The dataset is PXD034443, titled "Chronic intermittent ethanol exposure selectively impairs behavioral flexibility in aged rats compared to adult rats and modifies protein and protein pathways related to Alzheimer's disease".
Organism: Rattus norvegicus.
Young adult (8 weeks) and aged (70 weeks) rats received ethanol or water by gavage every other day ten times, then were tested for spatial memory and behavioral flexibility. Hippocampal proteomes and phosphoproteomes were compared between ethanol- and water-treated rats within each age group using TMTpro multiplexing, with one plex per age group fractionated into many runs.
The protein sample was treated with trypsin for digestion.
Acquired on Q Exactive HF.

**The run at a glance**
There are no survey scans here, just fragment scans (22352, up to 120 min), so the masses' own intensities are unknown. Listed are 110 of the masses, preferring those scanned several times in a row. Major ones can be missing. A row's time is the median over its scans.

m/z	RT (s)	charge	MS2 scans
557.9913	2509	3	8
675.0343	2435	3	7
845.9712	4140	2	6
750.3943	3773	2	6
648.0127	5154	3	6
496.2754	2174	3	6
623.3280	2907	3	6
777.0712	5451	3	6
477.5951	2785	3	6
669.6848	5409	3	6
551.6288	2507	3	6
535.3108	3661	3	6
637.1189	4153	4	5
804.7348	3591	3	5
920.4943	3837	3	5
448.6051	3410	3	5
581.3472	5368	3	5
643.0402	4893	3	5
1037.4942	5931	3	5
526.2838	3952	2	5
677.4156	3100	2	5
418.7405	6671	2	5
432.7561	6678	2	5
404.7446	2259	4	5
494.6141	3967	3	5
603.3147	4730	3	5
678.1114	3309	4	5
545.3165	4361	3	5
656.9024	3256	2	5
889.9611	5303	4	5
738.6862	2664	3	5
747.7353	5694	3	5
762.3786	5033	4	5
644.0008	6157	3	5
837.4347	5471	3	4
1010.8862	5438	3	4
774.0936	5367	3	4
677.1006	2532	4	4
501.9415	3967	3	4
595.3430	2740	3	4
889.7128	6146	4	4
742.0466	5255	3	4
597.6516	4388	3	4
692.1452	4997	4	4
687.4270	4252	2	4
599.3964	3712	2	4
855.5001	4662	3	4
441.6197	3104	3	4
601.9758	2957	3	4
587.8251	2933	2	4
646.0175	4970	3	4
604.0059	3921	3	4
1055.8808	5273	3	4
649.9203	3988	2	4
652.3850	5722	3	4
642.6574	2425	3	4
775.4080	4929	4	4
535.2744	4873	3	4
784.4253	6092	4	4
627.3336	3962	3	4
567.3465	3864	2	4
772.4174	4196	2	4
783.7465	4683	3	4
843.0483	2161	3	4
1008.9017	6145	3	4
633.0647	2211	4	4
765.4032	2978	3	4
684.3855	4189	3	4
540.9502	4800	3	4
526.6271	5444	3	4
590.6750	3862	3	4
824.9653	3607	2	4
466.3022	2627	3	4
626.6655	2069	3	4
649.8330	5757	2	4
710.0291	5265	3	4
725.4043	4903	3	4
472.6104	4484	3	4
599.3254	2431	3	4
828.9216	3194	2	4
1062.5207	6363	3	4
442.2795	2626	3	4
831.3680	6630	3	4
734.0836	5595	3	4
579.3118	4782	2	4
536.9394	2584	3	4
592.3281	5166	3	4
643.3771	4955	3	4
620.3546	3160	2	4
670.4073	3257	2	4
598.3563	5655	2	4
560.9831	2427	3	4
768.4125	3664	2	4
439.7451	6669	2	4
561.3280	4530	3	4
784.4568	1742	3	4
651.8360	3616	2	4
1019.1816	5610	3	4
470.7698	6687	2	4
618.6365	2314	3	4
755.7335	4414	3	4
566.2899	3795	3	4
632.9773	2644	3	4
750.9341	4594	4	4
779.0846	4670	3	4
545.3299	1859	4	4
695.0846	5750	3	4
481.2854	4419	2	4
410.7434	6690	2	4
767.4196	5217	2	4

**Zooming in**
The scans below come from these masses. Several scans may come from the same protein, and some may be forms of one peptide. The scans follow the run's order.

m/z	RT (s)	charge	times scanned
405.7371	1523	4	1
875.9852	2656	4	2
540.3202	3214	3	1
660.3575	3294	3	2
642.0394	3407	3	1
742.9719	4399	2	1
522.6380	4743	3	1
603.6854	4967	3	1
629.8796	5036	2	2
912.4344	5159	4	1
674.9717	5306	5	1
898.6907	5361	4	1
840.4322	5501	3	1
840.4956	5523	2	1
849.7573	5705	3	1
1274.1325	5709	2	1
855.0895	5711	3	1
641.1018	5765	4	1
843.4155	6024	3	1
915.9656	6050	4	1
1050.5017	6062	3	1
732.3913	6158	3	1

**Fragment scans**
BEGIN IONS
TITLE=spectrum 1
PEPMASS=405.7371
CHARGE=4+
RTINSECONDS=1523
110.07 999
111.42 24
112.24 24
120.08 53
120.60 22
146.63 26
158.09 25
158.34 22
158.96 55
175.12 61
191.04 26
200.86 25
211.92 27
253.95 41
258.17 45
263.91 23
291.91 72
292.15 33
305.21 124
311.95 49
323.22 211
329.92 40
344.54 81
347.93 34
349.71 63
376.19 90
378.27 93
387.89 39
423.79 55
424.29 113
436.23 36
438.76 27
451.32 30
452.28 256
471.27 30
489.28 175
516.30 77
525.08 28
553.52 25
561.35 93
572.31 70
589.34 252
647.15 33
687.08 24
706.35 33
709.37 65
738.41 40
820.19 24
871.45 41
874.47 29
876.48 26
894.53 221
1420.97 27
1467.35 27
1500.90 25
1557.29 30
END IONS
Fragment matches: nothing assigned
Possible sequences: no reliable match

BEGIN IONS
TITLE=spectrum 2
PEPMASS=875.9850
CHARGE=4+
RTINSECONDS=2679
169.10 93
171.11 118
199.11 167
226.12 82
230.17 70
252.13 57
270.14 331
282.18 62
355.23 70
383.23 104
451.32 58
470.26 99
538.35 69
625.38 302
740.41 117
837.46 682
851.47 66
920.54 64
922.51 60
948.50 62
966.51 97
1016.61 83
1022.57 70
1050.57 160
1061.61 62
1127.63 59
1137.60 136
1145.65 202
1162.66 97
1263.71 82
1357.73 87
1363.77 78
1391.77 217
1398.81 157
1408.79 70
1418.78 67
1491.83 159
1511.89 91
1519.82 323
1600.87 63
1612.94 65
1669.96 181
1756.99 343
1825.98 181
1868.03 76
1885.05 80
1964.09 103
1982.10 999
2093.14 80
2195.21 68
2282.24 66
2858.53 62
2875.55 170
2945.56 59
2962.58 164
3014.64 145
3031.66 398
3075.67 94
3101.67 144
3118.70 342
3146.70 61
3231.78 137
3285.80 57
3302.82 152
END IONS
Fragment matches: 451.32 y1; 538.35 y2; 625.38 y3; 740.41 y4; 837.46 y5; 966.51 y6; 1398.81 y7; 1511.89 y8; 1612.94 y9; 1669.96 y10; 1756.99 y11; 1885.05 y12; 1982.10 y13; 3031.66 y22; 3118.70 y23; 3231.78 y24; 3302.82 y25; 199.11 b2; 270.14 b3; 383.23 b4; 470.26 b5; 851.47 b8; 1061.61 b10; 1162.66 b11; 1263.71 b12; 1391.77 b13; 1519.82 b14; 948.50 y6-H2O; 1868.03 y12-NH3; 1964.09 y13-H2O; 2093.14 y14-NH3; 3014.64 y22-NH3; 3101.67 y23-NH3; 3285.80 y25-NH3; 252.13 b3-H2O; 2858.53 b24-H2O; 2945.56 b25-H2O; 171.11 a2; 355.23 a4; 1363.77 a13; 1491.83 a14; 169.10 PA internal; 226.12 PQ internal; 282.18 PAL internal
Possible sequences:
- TPALSPQRPLTTQQPQSGTLK(+304.21)EPDSSK(+304.21) (prob. 99%)
Source protein: Synapsin-2 (Syn2, Q63537)

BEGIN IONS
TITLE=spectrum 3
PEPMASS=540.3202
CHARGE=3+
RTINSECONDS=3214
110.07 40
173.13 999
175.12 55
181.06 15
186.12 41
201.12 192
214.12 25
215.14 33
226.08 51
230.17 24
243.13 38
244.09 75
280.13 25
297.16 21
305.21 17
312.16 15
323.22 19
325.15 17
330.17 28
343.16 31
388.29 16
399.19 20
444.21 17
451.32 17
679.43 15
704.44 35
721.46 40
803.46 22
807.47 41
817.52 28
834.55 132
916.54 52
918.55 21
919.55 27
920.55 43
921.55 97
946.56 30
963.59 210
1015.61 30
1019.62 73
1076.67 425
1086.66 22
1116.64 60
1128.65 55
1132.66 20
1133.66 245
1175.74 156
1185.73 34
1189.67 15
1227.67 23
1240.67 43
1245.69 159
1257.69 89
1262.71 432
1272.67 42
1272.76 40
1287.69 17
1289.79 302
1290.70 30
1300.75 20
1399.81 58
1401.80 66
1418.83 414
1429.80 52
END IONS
Fragment matches: 175.12 y1; 721.46 y3; 834.55 y4; 963.59 y5; 1076.67 y6; 1175.74 y7; 1289.79 y8; 1418.83 y9; 201.12 b2; 330.17 b3; 444.21 b4; 704.44 y3-NH3; 817.52 y4-NH3; 946.56 y5-NH3; 1272.76 y8-NH3; 1401.80 y9-NH3; 312.16 b3-H2O; 173.13 a2; 186.12 NV-CO internal; 214.12 NV internal; 215.14 LE-CO internal; 226.08 EN-H2O internal; 243.13 LE internal; 244.09 EN internal; 325.15 ENV-H2O internal; 343.16 ENV internal; 305.21 whole tag
Possible sequences:
- SLENVLEINK(+304.21)R (prob. 99%)
Source protein: Disks large homolog 4 (Dlg4, P31016)

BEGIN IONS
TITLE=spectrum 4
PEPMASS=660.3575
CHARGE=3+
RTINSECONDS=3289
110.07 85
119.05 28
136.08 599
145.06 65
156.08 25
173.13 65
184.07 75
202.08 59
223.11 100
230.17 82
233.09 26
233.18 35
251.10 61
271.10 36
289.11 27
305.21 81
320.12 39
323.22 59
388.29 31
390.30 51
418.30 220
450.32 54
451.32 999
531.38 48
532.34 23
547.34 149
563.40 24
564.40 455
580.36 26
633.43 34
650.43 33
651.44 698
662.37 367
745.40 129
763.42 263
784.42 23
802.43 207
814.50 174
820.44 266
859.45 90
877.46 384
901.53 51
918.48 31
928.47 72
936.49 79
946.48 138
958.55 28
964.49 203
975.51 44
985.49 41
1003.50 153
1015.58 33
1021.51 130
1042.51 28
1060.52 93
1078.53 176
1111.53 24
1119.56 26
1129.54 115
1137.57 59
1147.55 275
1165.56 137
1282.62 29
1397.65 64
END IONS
Fragment matches: 451.32 y1; 564.40 y2; 651.44 y3; 814.50 y4; 901.53 y5; 958.55 y6; 1015.58 y7; 418.30 b1; 547.34 b2; 662.37 b3; 763.42 b4; 820.44 b5; 877.46 b6; 964.49 b7; 1021.51 b8; 1078.53 b9; 1165.56 b10; 633.43 y3-H2O; 745.40 b4-H2O; 802.43 b5-H2O; 859.45 b6-H2O; 946.48 b7-H2O; 1003.50 b8-H2O; 1060.52 b9-H2O; 1147.55 b10-H2O; 1397.65 b12-H2O; 390.30 a1; 936.49 a7; 1137.57 a10; 145.06 GS internal; 184.07 GGS-H2O internal; 202.08 GGS internal; 223.11 SY-CO internal; 233.09 SY-H2O internal; 251.10 SY internal; 289.11 SGGS internal; 136.08 imm Y; 305.21 whole tag
Possible sequences:
- (+304.21)-IEDTGGSGGSYSIK(+304.21) (prob. 99%)
Source protein: Beclin-1 (Becn1, Q91XJ1)

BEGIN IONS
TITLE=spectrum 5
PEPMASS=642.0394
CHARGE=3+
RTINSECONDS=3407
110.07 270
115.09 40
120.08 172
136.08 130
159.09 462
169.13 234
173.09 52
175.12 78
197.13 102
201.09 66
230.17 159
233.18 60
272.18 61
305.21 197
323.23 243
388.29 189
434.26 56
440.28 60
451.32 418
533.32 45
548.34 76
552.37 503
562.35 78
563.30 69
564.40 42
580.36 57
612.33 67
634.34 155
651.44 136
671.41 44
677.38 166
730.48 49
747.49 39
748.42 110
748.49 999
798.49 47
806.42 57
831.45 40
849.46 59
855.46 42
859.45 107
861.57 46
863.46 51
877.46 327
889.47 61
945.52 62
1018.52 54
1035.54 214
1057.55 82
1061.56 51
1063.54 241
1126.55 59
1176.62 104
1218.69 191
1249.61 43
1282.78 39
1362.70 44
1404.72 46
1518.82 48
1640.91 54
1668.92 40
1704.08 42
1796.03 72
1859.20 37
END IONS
Fragment matches: 451.32 y1; 552.37 y2; 651.44 y3; 748.49 y4; 861.57 y5; 201.09 b2; 748.42 b4; 877.46 b5; 1063.54 b6; 1176.62 b7; 730.48 y4-H2O; 859.45 b5-H2O; 173.09 a2; 849.46 a5; 1035.54 a6; 169.13 PV-CO internal; 197.13 PV internal; 548.34 DK(+304.21) internal; 562.35 K(+304.21)E internal; 677.38 EDK(+304.21) internal; 806.42 EDK(+304.21)E internal; 863.46 DK(+304.21)EW internal; 159.09 imm W; 305.21 whole tag
Possible sequences:
- AEDK(+304.21)EWIPVTK(+304.21) (prob. 99%)
Source protein: Small ribosomal subunit protein uS5 (Rps2, P27952)

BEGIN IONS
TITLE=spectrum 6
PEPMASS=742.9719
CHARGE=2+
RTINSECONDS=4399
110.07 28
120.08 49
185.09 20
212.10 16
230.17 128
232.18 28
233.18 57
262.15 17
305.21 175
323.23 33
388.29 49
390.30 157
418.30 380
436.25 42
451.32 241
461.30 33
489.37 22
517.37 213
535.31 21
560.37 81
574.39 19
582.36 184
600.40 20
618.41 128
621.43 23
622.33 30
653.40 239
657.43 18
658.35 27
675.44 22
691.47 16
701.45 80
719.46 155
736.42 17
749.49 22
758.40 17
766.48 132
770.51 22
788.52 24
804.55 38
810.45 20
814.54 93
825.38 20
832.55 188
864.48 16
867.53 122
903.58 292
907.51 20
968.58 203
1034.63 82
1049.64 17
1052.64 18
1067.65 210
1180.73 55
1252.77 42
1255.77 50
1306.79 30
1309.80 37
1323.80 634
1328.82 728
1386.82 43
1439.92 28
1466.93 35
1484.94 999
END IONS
Fragment matches: 451.32 y1; 582.36 y2; 653.40 y3; 766.48 y4; 867.53 y5; 968.58 y6; 1067.65 y7; 418.30 b1; 517.37 b2; 618.41 b3; 719.46 b4; 832.55 b5; 903.58 b6; 1034.63 b7; 1049.64 y7-H2O; 600.40 b3-H2O; 701.45 b4-H2O; 814.54 b5-H2O; 390.30 a1; 489.37 a2; 691.47 a4; 804.55 a5; 1484.94 precursor; 305.21 whole tag
Possible sequences:
- (+304.21)-IVTTLAMK(+304.21) (prob. 99%)
Source protein: Fibronectin type III and SPRY domain-containing protein 1 (Fsd1, A0A9K3Y875)

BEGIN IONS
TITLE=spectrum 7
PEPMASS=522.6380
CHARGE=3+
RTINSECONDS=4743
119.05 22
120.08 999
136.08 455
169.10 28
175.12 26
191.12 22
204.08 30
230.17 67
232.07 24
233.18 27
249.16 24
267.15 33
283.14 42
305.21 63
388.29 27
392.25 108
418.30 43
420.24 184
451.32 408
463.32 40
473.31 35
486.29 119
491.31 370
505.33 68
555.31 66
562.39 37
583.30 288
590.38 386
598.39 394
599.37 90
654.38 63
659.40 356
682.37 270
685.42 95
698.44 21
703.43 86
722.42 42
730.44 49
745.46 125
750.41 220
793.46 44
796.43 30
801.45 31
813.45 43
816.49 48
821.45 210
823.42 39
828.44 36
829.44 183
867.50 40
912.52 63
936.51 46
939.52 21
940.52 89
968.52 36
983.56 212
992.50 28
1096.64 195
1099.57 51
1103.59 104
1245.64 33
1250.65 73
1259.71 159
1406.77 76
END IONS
Fragment matches: 451.32 y1; 598.39 y2; 745.46 y3; 816.49 y4; 392.25 b1; 491.31 b2; 590.38 b3; 750.41 b4; 821.45 b5; 968.52 b6; 473.31 b2-H2O; 463.32 a2; 562.39 a3; 722.42 a4; 793.46 a5; 940.52 a6; 204.08 C(+57.02)A-CO internal; 232.07 C(+57.02)A internal; 120.08 imm F; 305.21 whole tag
Possible sequences:
- (+304.21)-SVVC(+57.02)AFFK(+304.21) (prob. 99%)
Source protein: Zinc finger CCCH domain-containing protein 15 (Zc3h15, Q6U6G5)

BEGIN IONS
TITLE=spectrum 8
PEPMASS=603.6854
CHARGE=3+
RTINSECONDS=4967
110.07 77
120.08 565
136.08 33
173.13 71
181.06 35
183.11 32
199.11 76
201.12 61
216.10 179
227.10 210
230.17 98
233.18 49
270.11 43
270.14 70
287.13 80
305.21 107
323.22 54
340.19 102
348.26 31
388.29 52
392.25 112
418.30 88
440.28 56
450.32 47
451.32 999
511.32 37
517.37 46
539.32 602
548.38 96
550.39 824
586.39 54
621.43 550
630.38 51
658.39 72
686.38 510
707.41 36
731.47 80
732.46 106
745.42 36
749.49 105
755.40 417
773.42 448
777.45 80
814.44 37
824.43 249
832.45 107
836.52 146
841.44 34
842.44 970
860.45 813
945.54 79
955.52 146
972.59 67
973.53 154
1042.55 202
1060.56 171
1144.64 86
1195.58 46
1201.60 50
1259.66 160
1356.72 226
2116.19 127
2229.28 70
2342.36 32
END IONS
Fragment matches: 451.32 y1; 550.39 y2; 621.43 y3; 749.49 y4; 836.52 y5; 392.25 b1; 539.32 b2; 686.38 b3; 773.42 b4; 860.45 b5; 973.53 b6; 1060.56 b7; 1259.66 b9; 731.47 y4-H2O; 732.46 y4-NH3; 755.40 b4-H2O; 842.44 b5-H2O; 955.52 b6-H2O; 1042.55 b7-H2O; 511.32 a2; 658.39 a3; 745.42 a4; 832.45 a5; 945.54 a6; 173.13 SL-CO internal; 183.11 SL-H2O internal; 201.12 SL internal; 216.10 SQ internal; 287.13 SQA internal; 120.08 imm F; 305.21 whole tag
Possible sequences:
- (+304.21)-SFFSSLSQAVK(+304.21) (prob. 99%)
Source protein: Synapsin-2 (Syn2, Q63537)

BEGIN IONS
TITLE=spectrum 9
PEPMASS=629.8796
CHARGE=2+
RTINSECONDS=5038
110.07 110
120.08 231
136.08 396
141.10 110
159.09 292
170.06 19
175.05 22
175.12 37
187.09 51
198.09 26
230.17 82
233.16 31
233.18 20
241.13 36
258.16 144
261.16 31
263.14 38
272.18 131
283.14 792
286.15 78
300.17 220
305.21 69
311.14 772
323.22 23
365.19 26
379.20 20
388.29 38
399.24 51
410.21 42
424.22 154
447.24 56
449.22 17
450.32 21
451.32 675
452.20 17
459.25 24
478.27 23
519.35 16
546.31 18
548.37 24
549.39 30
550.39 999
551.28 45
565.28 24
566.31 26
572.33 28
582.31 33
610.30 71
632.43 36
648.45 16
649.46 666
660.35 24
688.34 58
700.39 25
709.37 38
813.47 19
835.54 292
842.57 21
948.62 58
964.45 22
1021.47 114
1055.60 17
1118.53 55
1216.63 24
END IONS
Fragment matches: 451.32 y1; 550.39 y2; 649.46 y3; 835.54 y4; 948.62 y5; 311.14 b2; 424.22 b3; 610.30 b4; 709.37 b5; 632.43 y3-NH3; 283.14 a2; 582.31 a4; 233.16 FL-CO internal; 258.16 WV-CO internal; 261.16 FL internal; 272.18 LW-CO internal; 286.15 WV internal; 300.17 LW internal; 399.24 LWV internal; 447.24 FLW internal; 546.31 FLWV internal; 120.08 imm F; 136.08 imm Y; 159.09 imm W; 305.21 whole tag
Possible sequences:
- YFLWVVK(+304.21) (prob. 95%)
Source protein: Growth factor receptor-bound protein 2 (Grb2, P62994)

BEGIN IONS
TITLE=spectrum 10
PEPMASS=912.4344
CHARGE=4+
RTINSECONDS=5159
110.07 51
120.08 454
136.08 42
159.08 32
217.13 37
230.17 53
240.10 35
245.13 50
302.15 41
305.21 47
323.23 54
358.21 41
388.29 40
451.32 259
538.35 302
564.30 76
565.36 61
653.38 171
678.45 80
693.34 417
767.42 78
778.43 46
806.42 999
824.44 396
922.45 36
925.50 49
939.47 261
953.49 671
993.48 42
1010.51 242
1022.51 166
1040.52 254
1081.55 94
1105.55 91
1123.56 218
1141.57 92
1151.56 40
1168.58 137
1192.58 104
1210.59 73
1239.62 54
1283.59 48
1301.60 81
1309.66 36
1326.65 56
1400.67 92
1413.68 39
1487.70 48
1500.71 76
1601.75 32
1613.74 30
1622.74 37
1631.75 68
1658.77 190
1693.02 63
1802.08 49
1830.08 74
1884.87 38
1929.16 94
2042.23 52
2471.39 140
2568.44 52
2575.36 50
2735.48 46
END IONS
Fragment matches: 451.32 y1; 538.35 y2; 653.38 y3; 767.42 y4; 824.44 y5; 939.47 y6; 1010.51 y7; 1081.55 y8; 1168.58 y9; 1239.62 y10; 1326.65 y11; 1413.68 y12; 1500.71 y13; 1631.75 y14; 564.30 b3; 693.34 b4; 806.42 b5; 953.49 b6; 1040.52 b7; 1141.57 b8; 1301.60 b9; 1400.67 b10; 1487.70 b11; 1601.75 b12; 1658.77 b13; 922.45 y6-NH3; 993.48 y7-NH3; 1151.56 y9-NH3; 1613.74 y14-H2O; 1022.51 b7-H2O; 1123.56 b8-H2O; 1283.59 b9-H2O; 1884.87 b15-H2O; 778.43 a5; 925.50 a6; 159.08 SA internal; 217.13 PF-CO internal; 245.13 PF internal; 302.15 GPF internal; 358.21 PFI internal; 120.08 imm F; 305.21 whole tag
Possible sequences:
- (+304.21)-GSDELFSTC(+57.02)VSNGPFIMSSSASAAN(+0.98)GNDSK(+304.21) (prob. 99%)
Source protein: Polypyrimidine tract-binding protein 1 (Ptbp1, Q00438)

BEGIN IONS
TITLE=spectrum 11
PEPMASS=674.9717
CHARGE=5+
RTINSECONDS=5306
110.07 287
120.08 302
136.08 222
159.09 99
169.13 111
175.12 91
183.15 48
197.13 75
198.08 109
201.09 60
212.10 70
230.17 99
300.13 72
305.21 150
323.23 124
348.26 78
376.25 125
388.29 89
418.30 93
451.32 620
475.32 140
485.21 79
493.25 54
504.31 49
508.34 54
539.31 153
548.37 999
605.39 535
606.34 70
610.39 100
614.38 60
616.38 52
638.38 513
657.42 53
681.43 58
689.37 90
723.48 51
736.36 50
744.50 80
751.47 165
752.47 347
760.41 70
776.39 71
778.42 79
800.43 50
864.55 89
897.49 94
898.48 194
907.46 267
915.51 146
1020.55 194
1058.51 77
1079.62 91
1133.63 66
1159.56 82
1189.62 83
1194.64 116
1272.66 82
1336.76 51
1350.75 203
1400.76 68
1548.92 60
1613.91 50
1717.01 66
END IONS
Fragment matches: 451.32 y1; 548.37 y2; 744.50 y4; 493.25 b5; 606.34 b6; 778.42 b8; 907.46 b9; 1020.55 b10; 1133.63 b11; 689.37 b7-H2O; 760.41 b8-H2O; 110.07 imm H; 305.21 whole tag
Possible sequences:
- HGLANLTAELLQQGANPNLQTEEALPVPK(+304.21) (prob. 90%)
Source protein: Ankyrin repeat and FYVE domain containing 1 (Ankfy1, A0A8I5Y6Q8)

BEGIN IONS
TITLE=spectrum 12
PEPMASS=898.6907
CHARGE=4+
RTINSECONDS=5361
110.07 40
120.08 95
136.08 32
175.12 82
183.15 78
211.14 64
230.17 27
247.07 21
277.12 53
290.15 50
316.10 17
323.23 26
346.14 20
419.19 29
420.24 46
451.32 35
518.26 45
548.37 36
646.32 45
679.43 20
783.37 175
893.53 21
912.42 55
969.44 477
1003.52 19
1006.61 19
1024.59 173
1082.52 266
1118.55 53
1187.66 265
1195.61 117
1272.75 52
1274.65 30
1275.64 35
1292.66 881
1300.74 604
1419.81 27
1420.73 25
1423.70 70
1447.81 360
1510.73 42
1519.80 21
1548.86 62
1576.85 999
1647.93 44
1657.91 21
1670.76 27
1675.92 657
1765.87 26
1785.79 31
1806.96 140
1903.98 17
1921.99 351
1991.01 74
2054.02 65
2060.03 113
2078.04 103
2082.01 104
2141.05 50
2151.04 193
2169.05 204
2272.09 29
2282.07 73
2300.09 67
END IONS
Fragment matches: 175.12 y1; 290.15 y2; 419.19 y3; 518.26 y4; 646.32 y5; 783.37 y6; 912.42 y7; 969.44 y8; 1082.52 y9; 1195.61 y10; 1292.66 y11; 1423.70 y12; 1510.73 y13; 1670.76 y14; 1785.79 y15; 420.24 b1; 1024.59 b4; 1187.66 b5; 1300.74 b6; 1447.81 b7; 1576.85 b8; 1675.92 b9; 1806.96 b10; 1921.99 b11; 2082.01 b12; 2169.05 b13; 2300.09 b14; 1274.65 y11-H2O; 1275.64 y11-NH3; 1657.91 b9-H2O; 1903.98 b11-H2O; 2151.04 b13-H2O; 2282.07 b14-H2O; 1272.75 a6; 1419.81 a7; 1548.86 a8; 1647.93 a9; 2054.02 a12; 2141.05 a13; 2272.09 a14; 183.15 PL-CO internal; 211.14 PL internal; 247.07 MD internal; 277.12 FE internal; 346.14 VMD internal; 110.07 imm H; 120.08 imm F; 136.08 imm Y
Possible sequences:
- (+304.21)-DGK(+304.21)DYIFEVMDC(+57.02)SMPLIGEHQVEDR (prob. 99%)
Source protein: Synapsin-2 (Syn2, Q63537)

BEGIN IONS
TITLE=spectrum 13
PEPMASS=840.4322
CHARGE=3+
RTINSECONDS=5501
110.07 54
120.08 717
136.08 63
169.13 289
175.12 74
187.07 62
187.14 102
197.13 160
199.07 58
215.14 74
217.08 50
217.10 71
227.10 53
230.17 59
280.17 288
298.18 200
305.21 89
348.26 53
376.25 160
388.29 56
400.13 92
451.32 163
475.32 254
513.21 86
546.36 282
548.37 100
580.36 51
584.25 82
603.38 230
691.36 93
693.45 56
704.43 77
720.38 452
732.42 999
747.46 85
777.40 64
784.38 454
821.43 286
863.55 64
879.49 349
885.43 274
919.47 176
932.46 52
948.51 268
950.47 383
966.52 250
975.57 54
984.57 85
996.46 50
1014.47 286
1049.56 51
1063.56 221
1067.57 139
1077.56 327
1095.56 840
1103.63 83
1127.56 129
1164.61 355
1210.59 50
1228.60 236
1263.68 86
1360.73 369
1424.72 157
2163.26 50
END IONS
Fragment matches: 175.12 y1; 784.38 y6; 885.43 y7; 1014.47 y8; 1127.56 y9; 1228.60 y10; 1424.72 y12; 376.25 b1; 475.32 b2; 546.36 b3; 603.38 b4; 732.42 b5; 879.49 b6; 966.52 b7; 1095.56 b8; 720.38 y6-CH4SO; 821.43 y7-CH4SO; 950.47 y8-CH4SO; 996.46 y8-H2O; 1063.56 y9-CH4SO; 1164.61 y10-CH4SO; 1210.59 y10-H2O; 1263.68 y11-CH4SO; 1360.73 y12-CH4SO; 948.51 b7-H2O; 1077.56 b8-H2O; 348.26 a1; 704.43 a5; 1067.57 a8; 169.13 PV-CO internal; 187.07 GE internal; 187.14 TL-CO internal; 197.13 PV internal; 199.07 SE-H2O internal; 215.14 TL internal; 217.08 SE internal; 227.10 EP internal; 280.17 PVT-H2O internal; 298.18 PVT internal; 513.21 AFM(+15.99)F internal; 120.08 imm F; 305.21 whole tag
Possible sequences:
- (+304.21)-AVAGEFSEPVTLETPAFM(+15.99)FR (prob. 99%)
Source protein: Fibronectin type III and SPRY domain-containing protein 1 (Fsd1, A0A9K3Y875)

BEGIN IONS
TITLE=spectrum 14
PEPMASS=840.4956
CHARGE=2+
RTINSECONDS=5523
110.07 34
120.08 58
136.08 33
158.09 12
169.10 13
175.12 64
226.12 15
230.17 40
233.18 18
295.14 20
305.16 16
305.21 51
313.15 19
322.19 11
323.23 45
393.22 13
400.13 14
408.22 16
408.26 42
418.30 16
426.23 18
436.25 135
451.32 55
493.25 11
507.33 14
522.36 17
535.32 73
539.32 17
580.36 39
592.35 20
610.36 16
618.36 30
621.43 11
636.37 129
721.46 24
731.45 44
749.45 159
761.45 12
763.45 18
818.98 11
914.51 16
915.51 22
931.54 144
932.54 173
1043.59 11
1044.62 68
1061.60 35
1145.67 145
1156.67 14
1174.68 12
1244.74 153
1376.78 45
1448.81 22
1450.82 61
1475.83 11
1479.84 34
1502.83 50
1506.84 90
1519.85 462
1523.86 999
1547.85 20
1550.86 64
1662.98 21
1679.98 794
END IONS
Fragment matches: 175.12 y1; 322.19 y2; 393.22 y3; 763.45 y7; 931.54 y9; 1044.62 y10; 1145.67 y11; 1244.74 y12; 436.25 b1; 535.32 b2; 636.37 b3; 749.45 b4; 1061.60 b8; 1174.68 b9; 158.09 y1-NH3; 305.16 y2-NH3; 914.51 y9-NH3; 618.36 b3-H2O; 731.45 b4-H2O; 1043.59 b8-H2O; 1156.67 b9-H2O; 408.26 a1; 507.33 a2; 721.46 a4; 1679.98 precursor; 226.12 PAG internal; 313.15 PAGS internal; 426.23 PAGSI internal; 539.32 PAGSIL internal; 120.08 imm F; 305.21 whole tag
Possible sequences:
- (+304.21)-MVTIPAGSILAFR (prob. 99%)
Source protein: Gasdermin domain containing 1 (Predicted), isoform CRA_a (Gsdmd, A6HS22)

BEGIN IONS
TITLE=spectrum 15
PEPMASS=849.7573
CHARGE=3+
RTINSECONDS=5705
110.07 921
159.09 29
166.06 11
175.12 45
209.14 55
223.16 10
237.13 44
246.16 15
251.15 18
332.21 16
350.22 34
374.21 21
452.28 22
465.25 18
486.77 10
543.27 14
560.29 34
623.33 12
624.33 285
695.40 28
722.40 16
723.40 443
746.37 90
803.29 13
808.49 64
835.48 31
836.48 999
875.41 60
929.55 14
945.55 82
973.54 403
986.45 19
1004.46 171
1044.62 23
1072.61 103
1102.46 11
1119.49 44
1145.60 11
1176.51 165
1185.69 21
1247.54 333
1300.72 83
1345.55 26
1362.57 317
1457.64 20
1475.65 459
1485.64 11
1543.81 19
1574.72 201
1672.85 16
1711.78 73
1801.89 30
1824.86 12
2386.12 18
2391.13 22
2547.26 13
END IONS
Fragment matches: 175.12 y1; 246.16 y2; 374.21 y3; 560.29 y4; 746.37 y5; 875.41 y6; 1004.46 y7; 1119.49 y8; 1176.51 y9; 1247.54 y10; 1362.57 y11; 1475.65 y12; 1574.72 y13; 1711.78 y14; 1824.86 y15; 452.28 b1; 624.33 b3; 723.40 b4; 836.48 b5; 973.54 b6; 1072.61 b7; 1185.69 b8; 1300.72 b9; 1543.81 b12; 1672.85 b13; 1801.89 b14; 543.27 y4-NH3; 986.45 y7-H2O; 1102.46 y8-NH3; 1345.55 y11-NH3; 1457.64 y12-H2O; 695.40 a4; 808.49 a5; 945.55 a6; 1044.62 a7; 2547.26 precursor; 209.14 HV-CO internal; 223.16 LH-CO internal; 237.13 HV internal; 251.15 LH internal; 350.22 VLH internal; 465.25 DVLH internal; 110.07 imm H; 159.09 imm W
Possible sequences:
- (+304.21)-FGDVLHVIDAGDEEWWQAR (prob. 99%)
Source protein: Disks large homolog 4 (Dlg4, P31016)

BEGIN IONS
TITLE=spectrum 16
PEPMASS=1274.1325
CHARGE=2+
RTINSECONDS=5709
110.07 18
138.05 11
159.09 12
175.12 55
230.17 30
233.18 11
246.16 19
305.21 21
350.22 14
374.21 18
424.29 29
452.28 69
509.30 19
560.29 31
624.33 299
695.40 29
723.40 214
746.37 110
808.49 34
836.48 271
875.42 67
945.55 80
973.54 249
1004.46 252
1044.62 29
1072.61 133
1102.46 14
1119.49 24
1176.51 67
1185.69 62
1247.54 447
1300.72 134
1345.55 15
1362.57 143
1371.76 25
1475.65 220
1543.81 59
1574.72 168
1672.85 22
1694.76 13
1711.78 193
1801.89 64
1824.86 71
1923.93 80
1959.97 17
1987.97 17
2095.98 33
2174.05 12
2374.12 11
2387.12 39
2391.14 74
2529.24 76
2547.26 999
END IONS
Same neutral mass as scan 15, at another charge and at about the same time. The peaks in common include scan 15's y8, y9, y10, y11, y12, y13, y14 and y15.
Fragment matches: 175.12 y1; 246.16 y2; 374.21 y3; 560.29 y4; 746.37 y5; 875.42 y6; 1004.46 y7; 1119.49 y8; 1176.51 y9; 1247.54 y10; 1362.57 y11; 1475.65 y12; 1574.72 y13; 1711.78 y14; 1824.86 y15; 1923.93 y16; 2095.98 y18; 452.28 b1; 509.30 b2; 624.33 b3; 723.40 b4; 836.48 b5; 973.54 b6; 1072.61 b7; 1185.69 b8; 1300.72 b9; 1371.76 b10; 1543.81 b12; 1672.85 b13; 1801.89 b14; 1987.97 b15; 2174.05 b16; 1102.46 y8-NH3; 1345.55 y11-NH3; 1694.76 y14-NH3; 424.29 a1; 695.40 a4; 808.49 a5; 945.55 a6; 1044.62 a7; 1959.97 a15; 2547.26 precursor; 350.22 VLH internal; 110.07 imm H; 159.09 imm W; 305.21 whole tag
Possible sequences:
- (+304.21)-FGDVLHVIDAGDEEWWQAR (prob. 99%)
Source protein: Disks large homolog 4 (Dlg4, P31016)

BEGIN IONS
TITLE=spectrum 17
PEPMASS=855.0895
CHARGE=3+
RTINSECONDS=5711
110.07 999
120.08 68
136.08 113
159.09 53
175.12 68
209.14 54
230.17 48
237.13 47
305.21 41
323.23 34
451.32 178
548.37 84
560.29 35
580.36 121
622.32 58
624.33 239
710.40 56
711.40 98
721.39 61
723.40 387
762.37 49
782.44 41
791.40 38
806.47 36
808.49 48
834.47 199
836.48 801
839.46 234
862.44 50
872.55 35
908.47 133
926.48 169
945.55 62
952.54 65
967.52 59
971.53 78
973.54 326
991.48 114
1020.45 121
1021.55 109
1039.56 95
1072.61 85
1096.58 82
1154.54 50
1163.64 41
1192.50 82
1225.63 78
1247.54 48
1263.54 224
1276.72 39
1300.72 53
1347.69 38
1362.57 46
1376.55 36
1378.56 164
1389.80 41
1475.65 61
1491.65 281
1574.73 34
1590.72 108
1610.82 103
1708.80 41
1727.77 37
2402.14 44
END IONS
Against scan 16, this peptide measures about 16.00 Da heavier. The peaks in common include that scan's b3, b4, b5, b6, b7, b9, y1 and y4. Moved by the same mass: that scan's y5 to 762.37, y7 to 1020.45, y9 to 1192.50, y10 to 1263.54, y11 to 1378.56.
Fragment matches: 175.12 y1; 560.29 y4; 762.37 y5; 1020.45 y7; 1192.50 y9; 1263.54 y10; 1378.56 y11; 1491.65 y12; 1590.72 y13; 1727.77 y14; 624.33 b3; 723.40 b4; 836.48 b5; 973.54 b6; 1072.61 b7; 1300.72 b9; 808.49 a5; 945.55 a6; 209.14 HV-CO internal; 237.13 HV internal; 110.07 imm H; 120.08 imm F; 159.09 imm W; 305.21 whole tag
Possible sequences:
- (+304.21)-FGDVLHVIDAGDEEW(+15.99)WQAR (prob. 85%)
Source protein: Disks large homolog 4 (Dlg4, P31016)

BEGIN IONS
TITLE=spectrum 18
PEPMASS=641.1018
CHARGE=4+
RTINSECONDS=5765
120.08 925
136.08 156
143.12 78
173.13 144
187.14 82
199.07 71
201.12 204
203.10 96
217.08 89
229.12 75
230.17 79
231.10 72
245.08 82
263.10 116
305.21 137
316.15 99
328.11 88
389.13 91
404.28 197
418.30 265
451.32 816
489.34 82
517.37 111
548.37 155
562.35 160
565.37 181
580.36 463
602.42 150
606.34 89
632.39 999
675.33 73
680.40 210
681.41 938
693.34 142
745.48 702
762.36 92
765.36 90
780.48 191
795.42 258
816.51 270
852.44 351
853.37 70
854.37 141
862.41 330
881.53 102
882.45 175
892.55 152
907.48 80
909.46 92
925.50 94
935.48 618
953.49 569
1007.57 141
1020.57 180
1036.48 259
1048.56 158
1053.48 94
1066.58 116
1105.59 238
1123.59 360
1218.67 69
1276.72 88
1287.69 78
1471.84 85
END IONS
Fragment matches: 451.32 y1; 580.36 y2; 681.41 y3; 780.48 y4; 881.53 y5; 418.30 b1; 565.37 b2; 680.40 b3; 795.42 b4; 852.44 b5; 953.49 b6; 1066.58 b7; 1123.59 b8; 562.35 y2-H2O; 935.48 b6-H2O; 1048.56 b7-H2O; 1105.59 b8-H2O; 1218.67 b9-H2O; 925.50 a6; 173.13 IS-CO internal; 201.12 IS internal; 203.10 ET-CO internal; 217.08 DE-CO internal; 229.12 LD internal; 231.10 ET internal; 245.08 DE internal; 263.10 FD internal; 316.15 SLD internal; 389.13 DDGT internal; 120.08 imm F; 305.21 whole tag
Possible sequences:
- (+304.21)-LFDDGTLGISLDETVTEK(+304.21) (prob. 99%)
Source protein: Glycine cleavage system P protein (Gldc, A0A8I6AWV3)

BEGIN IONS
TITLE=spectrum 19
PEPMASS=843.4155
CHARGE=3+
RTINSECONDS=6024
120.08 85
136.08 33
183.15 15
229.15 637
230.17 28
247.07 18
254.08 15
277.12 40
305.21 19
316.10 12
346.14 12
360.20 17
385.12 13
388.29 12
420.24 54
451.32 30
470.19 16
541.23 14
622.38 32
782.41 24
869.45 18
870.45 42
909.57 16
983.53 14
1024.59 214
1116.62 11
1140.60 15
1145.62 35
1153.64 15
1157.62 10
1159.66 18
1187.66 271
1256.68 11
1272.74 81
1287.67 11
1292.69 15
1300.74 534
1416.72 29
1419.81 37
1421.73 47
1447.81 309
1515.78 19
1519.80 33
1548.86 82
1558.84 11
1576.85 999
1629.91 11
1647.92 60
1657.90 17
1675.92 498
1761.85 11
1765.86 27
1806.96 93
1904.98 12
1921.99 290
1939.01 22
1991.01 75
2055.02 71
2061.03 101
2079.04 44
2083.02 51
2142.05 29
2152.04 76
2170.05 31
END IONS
Relative to scan 12, this peptide measures about 1063.51 Da lighter. Recurring here: scan 12's b4, b5, b6, b7, b8, b9, b10 and b11. Shifted by that mass: scan 12's y11 to 229.15 (y2 here), y12 to 360.20 (y3 here).
Fragment matches: 229.15 y2; 360.20 y3; 420.24 b1; 909.57 b3; 1024.59 b4; 1187.66 b5; 1300.74 b6; 1447.81 b7; 1576.85 b8; 1675.92 b9; 1806.96 b10; 1921.99 b11; 1558.84 b8-H2O; 1657.90 b9-H2O; 1904.98 b11-NH3; 2152.04 b13-NH3; 1159.66 a5; 1272.74 a6; 1419.81 a7; 1548.86 a8; 1647.92 a9; 247.07 MD internal; 277.12 FE internal; 346.14 VMD internal; 120.08 imm F; 136.08 imm Y; 305.21 whole tag
Possible sequences:
- (+304.21)-DGK(+304.21)DYIFEVMDC(+57.02)SMPL (prob. 99%)
Source protein: Synapsin-2 (Syn2, Q63537)

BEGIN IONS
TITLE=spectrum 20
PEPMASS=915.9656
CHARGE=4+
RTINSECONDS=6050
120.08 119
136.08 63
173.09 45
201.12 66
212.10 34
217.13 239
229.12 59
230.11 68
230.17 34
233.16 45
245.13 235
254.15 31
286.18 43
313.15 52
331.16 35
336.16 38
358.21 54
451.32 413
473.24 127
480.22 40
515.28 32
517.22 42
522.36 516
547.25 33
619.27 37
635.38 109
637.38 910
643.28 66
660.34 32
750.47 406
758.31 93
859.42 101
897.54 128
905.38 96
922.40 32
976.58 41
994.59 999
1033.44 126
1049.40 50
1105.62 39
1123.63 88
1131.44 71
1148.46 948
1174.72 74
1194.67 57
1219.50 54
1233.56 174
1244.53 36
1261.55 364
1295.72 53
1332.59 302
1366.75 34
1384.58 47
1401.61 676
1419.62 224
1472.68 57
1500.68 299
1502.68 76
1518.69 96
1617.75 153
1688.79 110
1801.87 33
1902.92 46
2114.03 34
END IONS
Fragment matches: 451.32 y1; 522.36 y2; 637.38 y3; 750.47 y4; 897.54 y5; 994.59 y6; 1123.63 y7; 1194.67 y8; 1295.72 y9; 1366.75 y10; 229.12 b2; 480.22 b4; 643.28 b5; 758.31 b6; 905.38 b7; 1033.44 b8; 517.22 b8++; 1148.46 b9; 1261.55 b10; 1332.59 b11; 1419.62 b12; 1518.69 b13; 1617.75 b14; 1688.79 b15; 1801.87 b16; 1902.92 b17; 976.58 y6-H2O; 1105.62 y7-H2O; 1131.44 b9-NH3; 1244.53 b10-NH3; 1401.61 b12-H2O; 1500.68 b13-H2O; 2114.03 b19-H2O; 201.12 a2; 1233.56 a10; 173.09 AT internal; 212.10 TQ-H2O internal; 217.13 PF-CO internal; 230.11 TQ internal; 245.13 PF internal; 286.18 SVV internal; 313.15 TQT-H2O internal; 331.16 TQT internal; 336.16 TYA internal; 358.21 PFI internal; 473.24 PFID internal; 120.08 imm F; 136.08 imm Y
Possible sequences:
- VENHYDFQDIASVVALTQTYATAEPFIDAK(+304.21) (prob. 99%)
Source protein: Synapsin-2 (Syn2, Q63537)

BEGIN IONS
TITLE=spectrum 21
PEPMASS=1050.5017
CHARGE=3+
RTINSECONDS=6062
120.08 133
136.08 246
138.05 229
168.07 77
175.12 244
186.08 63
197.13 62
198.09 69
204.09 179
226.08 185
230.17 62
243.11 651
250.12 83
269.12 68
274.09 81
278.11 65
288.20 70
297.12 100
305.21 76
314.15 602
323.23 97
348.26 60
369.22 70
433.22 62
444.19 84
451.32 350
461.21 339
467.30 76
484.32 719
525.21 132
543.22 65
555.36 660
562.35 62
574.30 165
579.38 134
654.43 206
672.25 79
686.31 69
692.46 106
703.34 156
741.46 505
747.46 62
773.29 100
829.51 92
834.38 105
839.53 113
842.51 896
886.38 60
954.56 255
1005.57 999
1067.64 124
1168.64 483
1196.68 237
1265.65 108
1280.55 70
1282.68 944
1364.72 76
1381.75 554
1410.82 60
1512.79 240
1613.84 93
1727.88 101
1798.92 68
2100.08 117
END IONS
Fragment matches: 175.12 y1; 288.20 y2; 484.32 y4; 555.36 y5; 654.43 y6; 741.46 y7; 842.51 y8; 1005.57 y9; 1168.64 y10; 1282.68 y11; 1381.75 y12; 1512.79 y13; 1613.84 y14; 1727.88 y15; 1798.92 y16; 243.11 b2; 314.15 b3; 461.21 b4; 574.30 b5; 703.34 b6; 834.38 b7; 1280.55 b11; 467.30 y4-NH3; 1265.65 y11-NH3; 1364.72 y12-NH3; 226.08 b2-NH3; 297.12 b3-NH3; 444.19 b4-NH3; 686.31 b6-NH3; 433.22 a4; 197.13 PV internal; 250.12 NY-CO internal; 278.11 NY internal; 120.08 imm F; 136.08 imm Y
Possible sequences:
- NQAFIEMSTEEAANTMVNYYTSVAPVLR (prob. 99%)
Source protein: Polypyrimidine tract-binding protein 1 (Ptbp1, Q00438)

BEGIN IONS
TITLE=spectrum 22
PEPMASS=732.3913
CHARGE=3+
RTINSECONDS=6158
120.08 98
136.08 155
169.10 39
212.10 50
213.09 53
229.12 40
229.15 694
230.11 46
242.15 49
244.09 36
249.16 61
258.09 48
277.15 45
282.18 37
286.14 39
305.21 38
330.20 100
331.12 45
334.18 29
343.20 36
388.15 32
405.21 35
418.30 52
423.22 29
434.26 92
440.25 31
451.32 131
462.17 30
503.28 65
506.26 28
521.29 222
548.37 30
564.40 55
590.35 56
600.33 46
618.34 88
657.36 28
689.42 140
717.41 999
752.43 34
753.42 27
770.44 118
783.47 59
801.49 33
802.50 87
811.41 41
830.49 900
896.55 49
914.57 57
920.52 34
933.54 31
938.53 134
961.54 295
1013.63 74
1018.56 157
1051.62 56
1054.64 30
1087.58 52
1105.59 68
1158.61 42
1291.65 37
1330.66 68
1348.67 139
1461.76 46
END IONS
Fragment matches: 229.15 y2; 330.20 y3; 434.26 b1; 521.29 b2; 618.34 b3; 717.41 b4; 830.49 b5; 961.54 b6; 1018.56 b7; 1105.59 b8; 1291.65 b10; 1348.67 b11; 1461.76 b12; 440.25 y4-H2O; 503.28 b2-H2O; 600.33 b3-H2O; 1087.58 b8-H2O; 1158.61 b9-H2O; 1330.66 b11-H2O; 590.35 a3; 689.42 a4; 802.50 a5; 933.54 a6; 212.10 QT-H2O internal; 230.11 QT internal; 242.15 LQ internal; 244.09 ADG internal; 249.16 IY-CO internal; 277.15 IY internal; 286.14 DGI internal; 331.12 GSAD internal; 334.18 GIY internal; 343.20 LQT internal; 405.21 YLQ internal; 506.26 YLQT internal; 136.08 imm Y; 305.21 whole tag
Possible sequences:
- (+304.21)-ESPVLMGSADGIYLQTPL (prob. 99%)
Source protein: Ankyrin repeat and FYVE domain containing 1 (Ankfy1, A0A8I5Y6Q8)

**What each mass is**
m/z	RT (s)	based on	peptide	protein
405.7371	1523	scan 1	unknown	-
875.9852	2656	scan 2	TPALSPQRPLTTQQPQSGTLK(+304.21)EPDSSK(+304.21)	Syn2
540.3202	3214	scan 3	SLENVLEINK(+304.21)R	Dlg4
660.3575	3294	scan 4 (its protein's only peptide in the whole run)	(+304.21)-IEDTGGSGGSYSIK(+304.21)	Becn1 (rests on one peptide)
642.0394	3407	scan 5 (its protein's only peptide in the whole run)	AEDK(+304.21)EWIPVTK(+304.21)	Rps2 (rests on one peptide)
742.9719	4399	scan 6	(+304.21)-IVTTLAMK(+304.21)	Fsd1
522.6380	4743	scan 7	(+304.21)-SVVC(+57.02)AFFK(+304.21)	Zc3h15
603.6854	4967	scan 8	(+304.21)-SFFSSLSQAVK(+304.21)	Syn2
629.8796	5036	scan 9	YFLWVVK(+304.21)	Grb2
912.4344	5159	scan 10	(+304.21)-GSDELFSTC(+57.02)VSNGPFIMSSSASAAN(+0.98)GNDSK(+304.21)	Ptbp1
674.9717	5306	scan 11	HGLANLTAELLQQGANPNLQTEEALPVPK(+304.21)	Ankfy1
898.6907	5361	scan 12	(+304.21)-DGK(+304.21)DYIFEVMDC(+57.02)SMPLIGEHQVEDR	Syn2
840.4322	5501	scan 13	(+304.21)-AVAGEFSEPVTLETPAFM(+15.99)FR	Fsd1
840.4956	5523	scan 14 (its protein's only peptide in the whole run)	(+304.21)-MVTIPAGSILAFR	Gsdmd (rests on one peptide)
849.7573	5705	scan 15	(+304.21)-FGDVLHVIDAGDEEWWQAR	Dlg4
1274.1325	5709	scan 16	(+304.21)-FGDVLHVIDAGDEEWWQAR	Dlg4
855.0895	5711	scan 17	(+304.21)-FGDVLHVIDAGDEEW(+15.99)WQAR	Dlg4
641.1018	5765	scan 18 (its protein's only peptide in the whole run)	(+304.21)-LFDDGTLGISLDETVTEK(+304.21)	Gldc (rests on one peptide)
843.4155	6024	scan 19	(+304.21)-DGK(+304.21)DYIFEVMDC(+57.02)SMPL	Syn2
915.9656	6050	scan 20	VENHYDFQDIASVVALTQTYATAEPFIDAK(+304.21)	Syn2
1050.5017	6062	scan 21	NQAFIEMSTEEAANTMVNYYTSVAPVLR	Ptbp1
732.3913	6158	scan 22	(+304.21)-ESPVLMGSADGIYLQTPL	Ankfy1

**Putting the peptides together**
- Scans 2, 8, 12, 19 and 20: 5 peptides of Synapsin-2 (Syn2, Q63537). These scans cover residues 83-93, 283-312, 380-404 and 422-448 of its 586 residues.
- Scans 3, 15, 16 and 17: 2 peptides of Disks large homolog 4 (Dlg4, P31016). These scans cover residues 456-474 and 654-664 of its 724 residues.
- Scans 6 and 13: 2 peptides of Fibronectin type III and SPRY domain-containing protein 1 (Fsd1, A0A9K3Y875). These scans cover residues 11-18 and 252-271 of its 496 residues.
- Scans 10 and 21: 2 peptides of Polypyrimidine tract-binding protein 1 (Ptbp1, Q00438). These scans cover residues 15-44 and 94-121 of its 556 residues.
- Scans 11 and 22: 2 peptides of Ankyrin repeat and FYVE domain containing 1 (Ankfy1, A0A8I5Y6Q8). These scans cover residues 511-557 of its 1179 residues.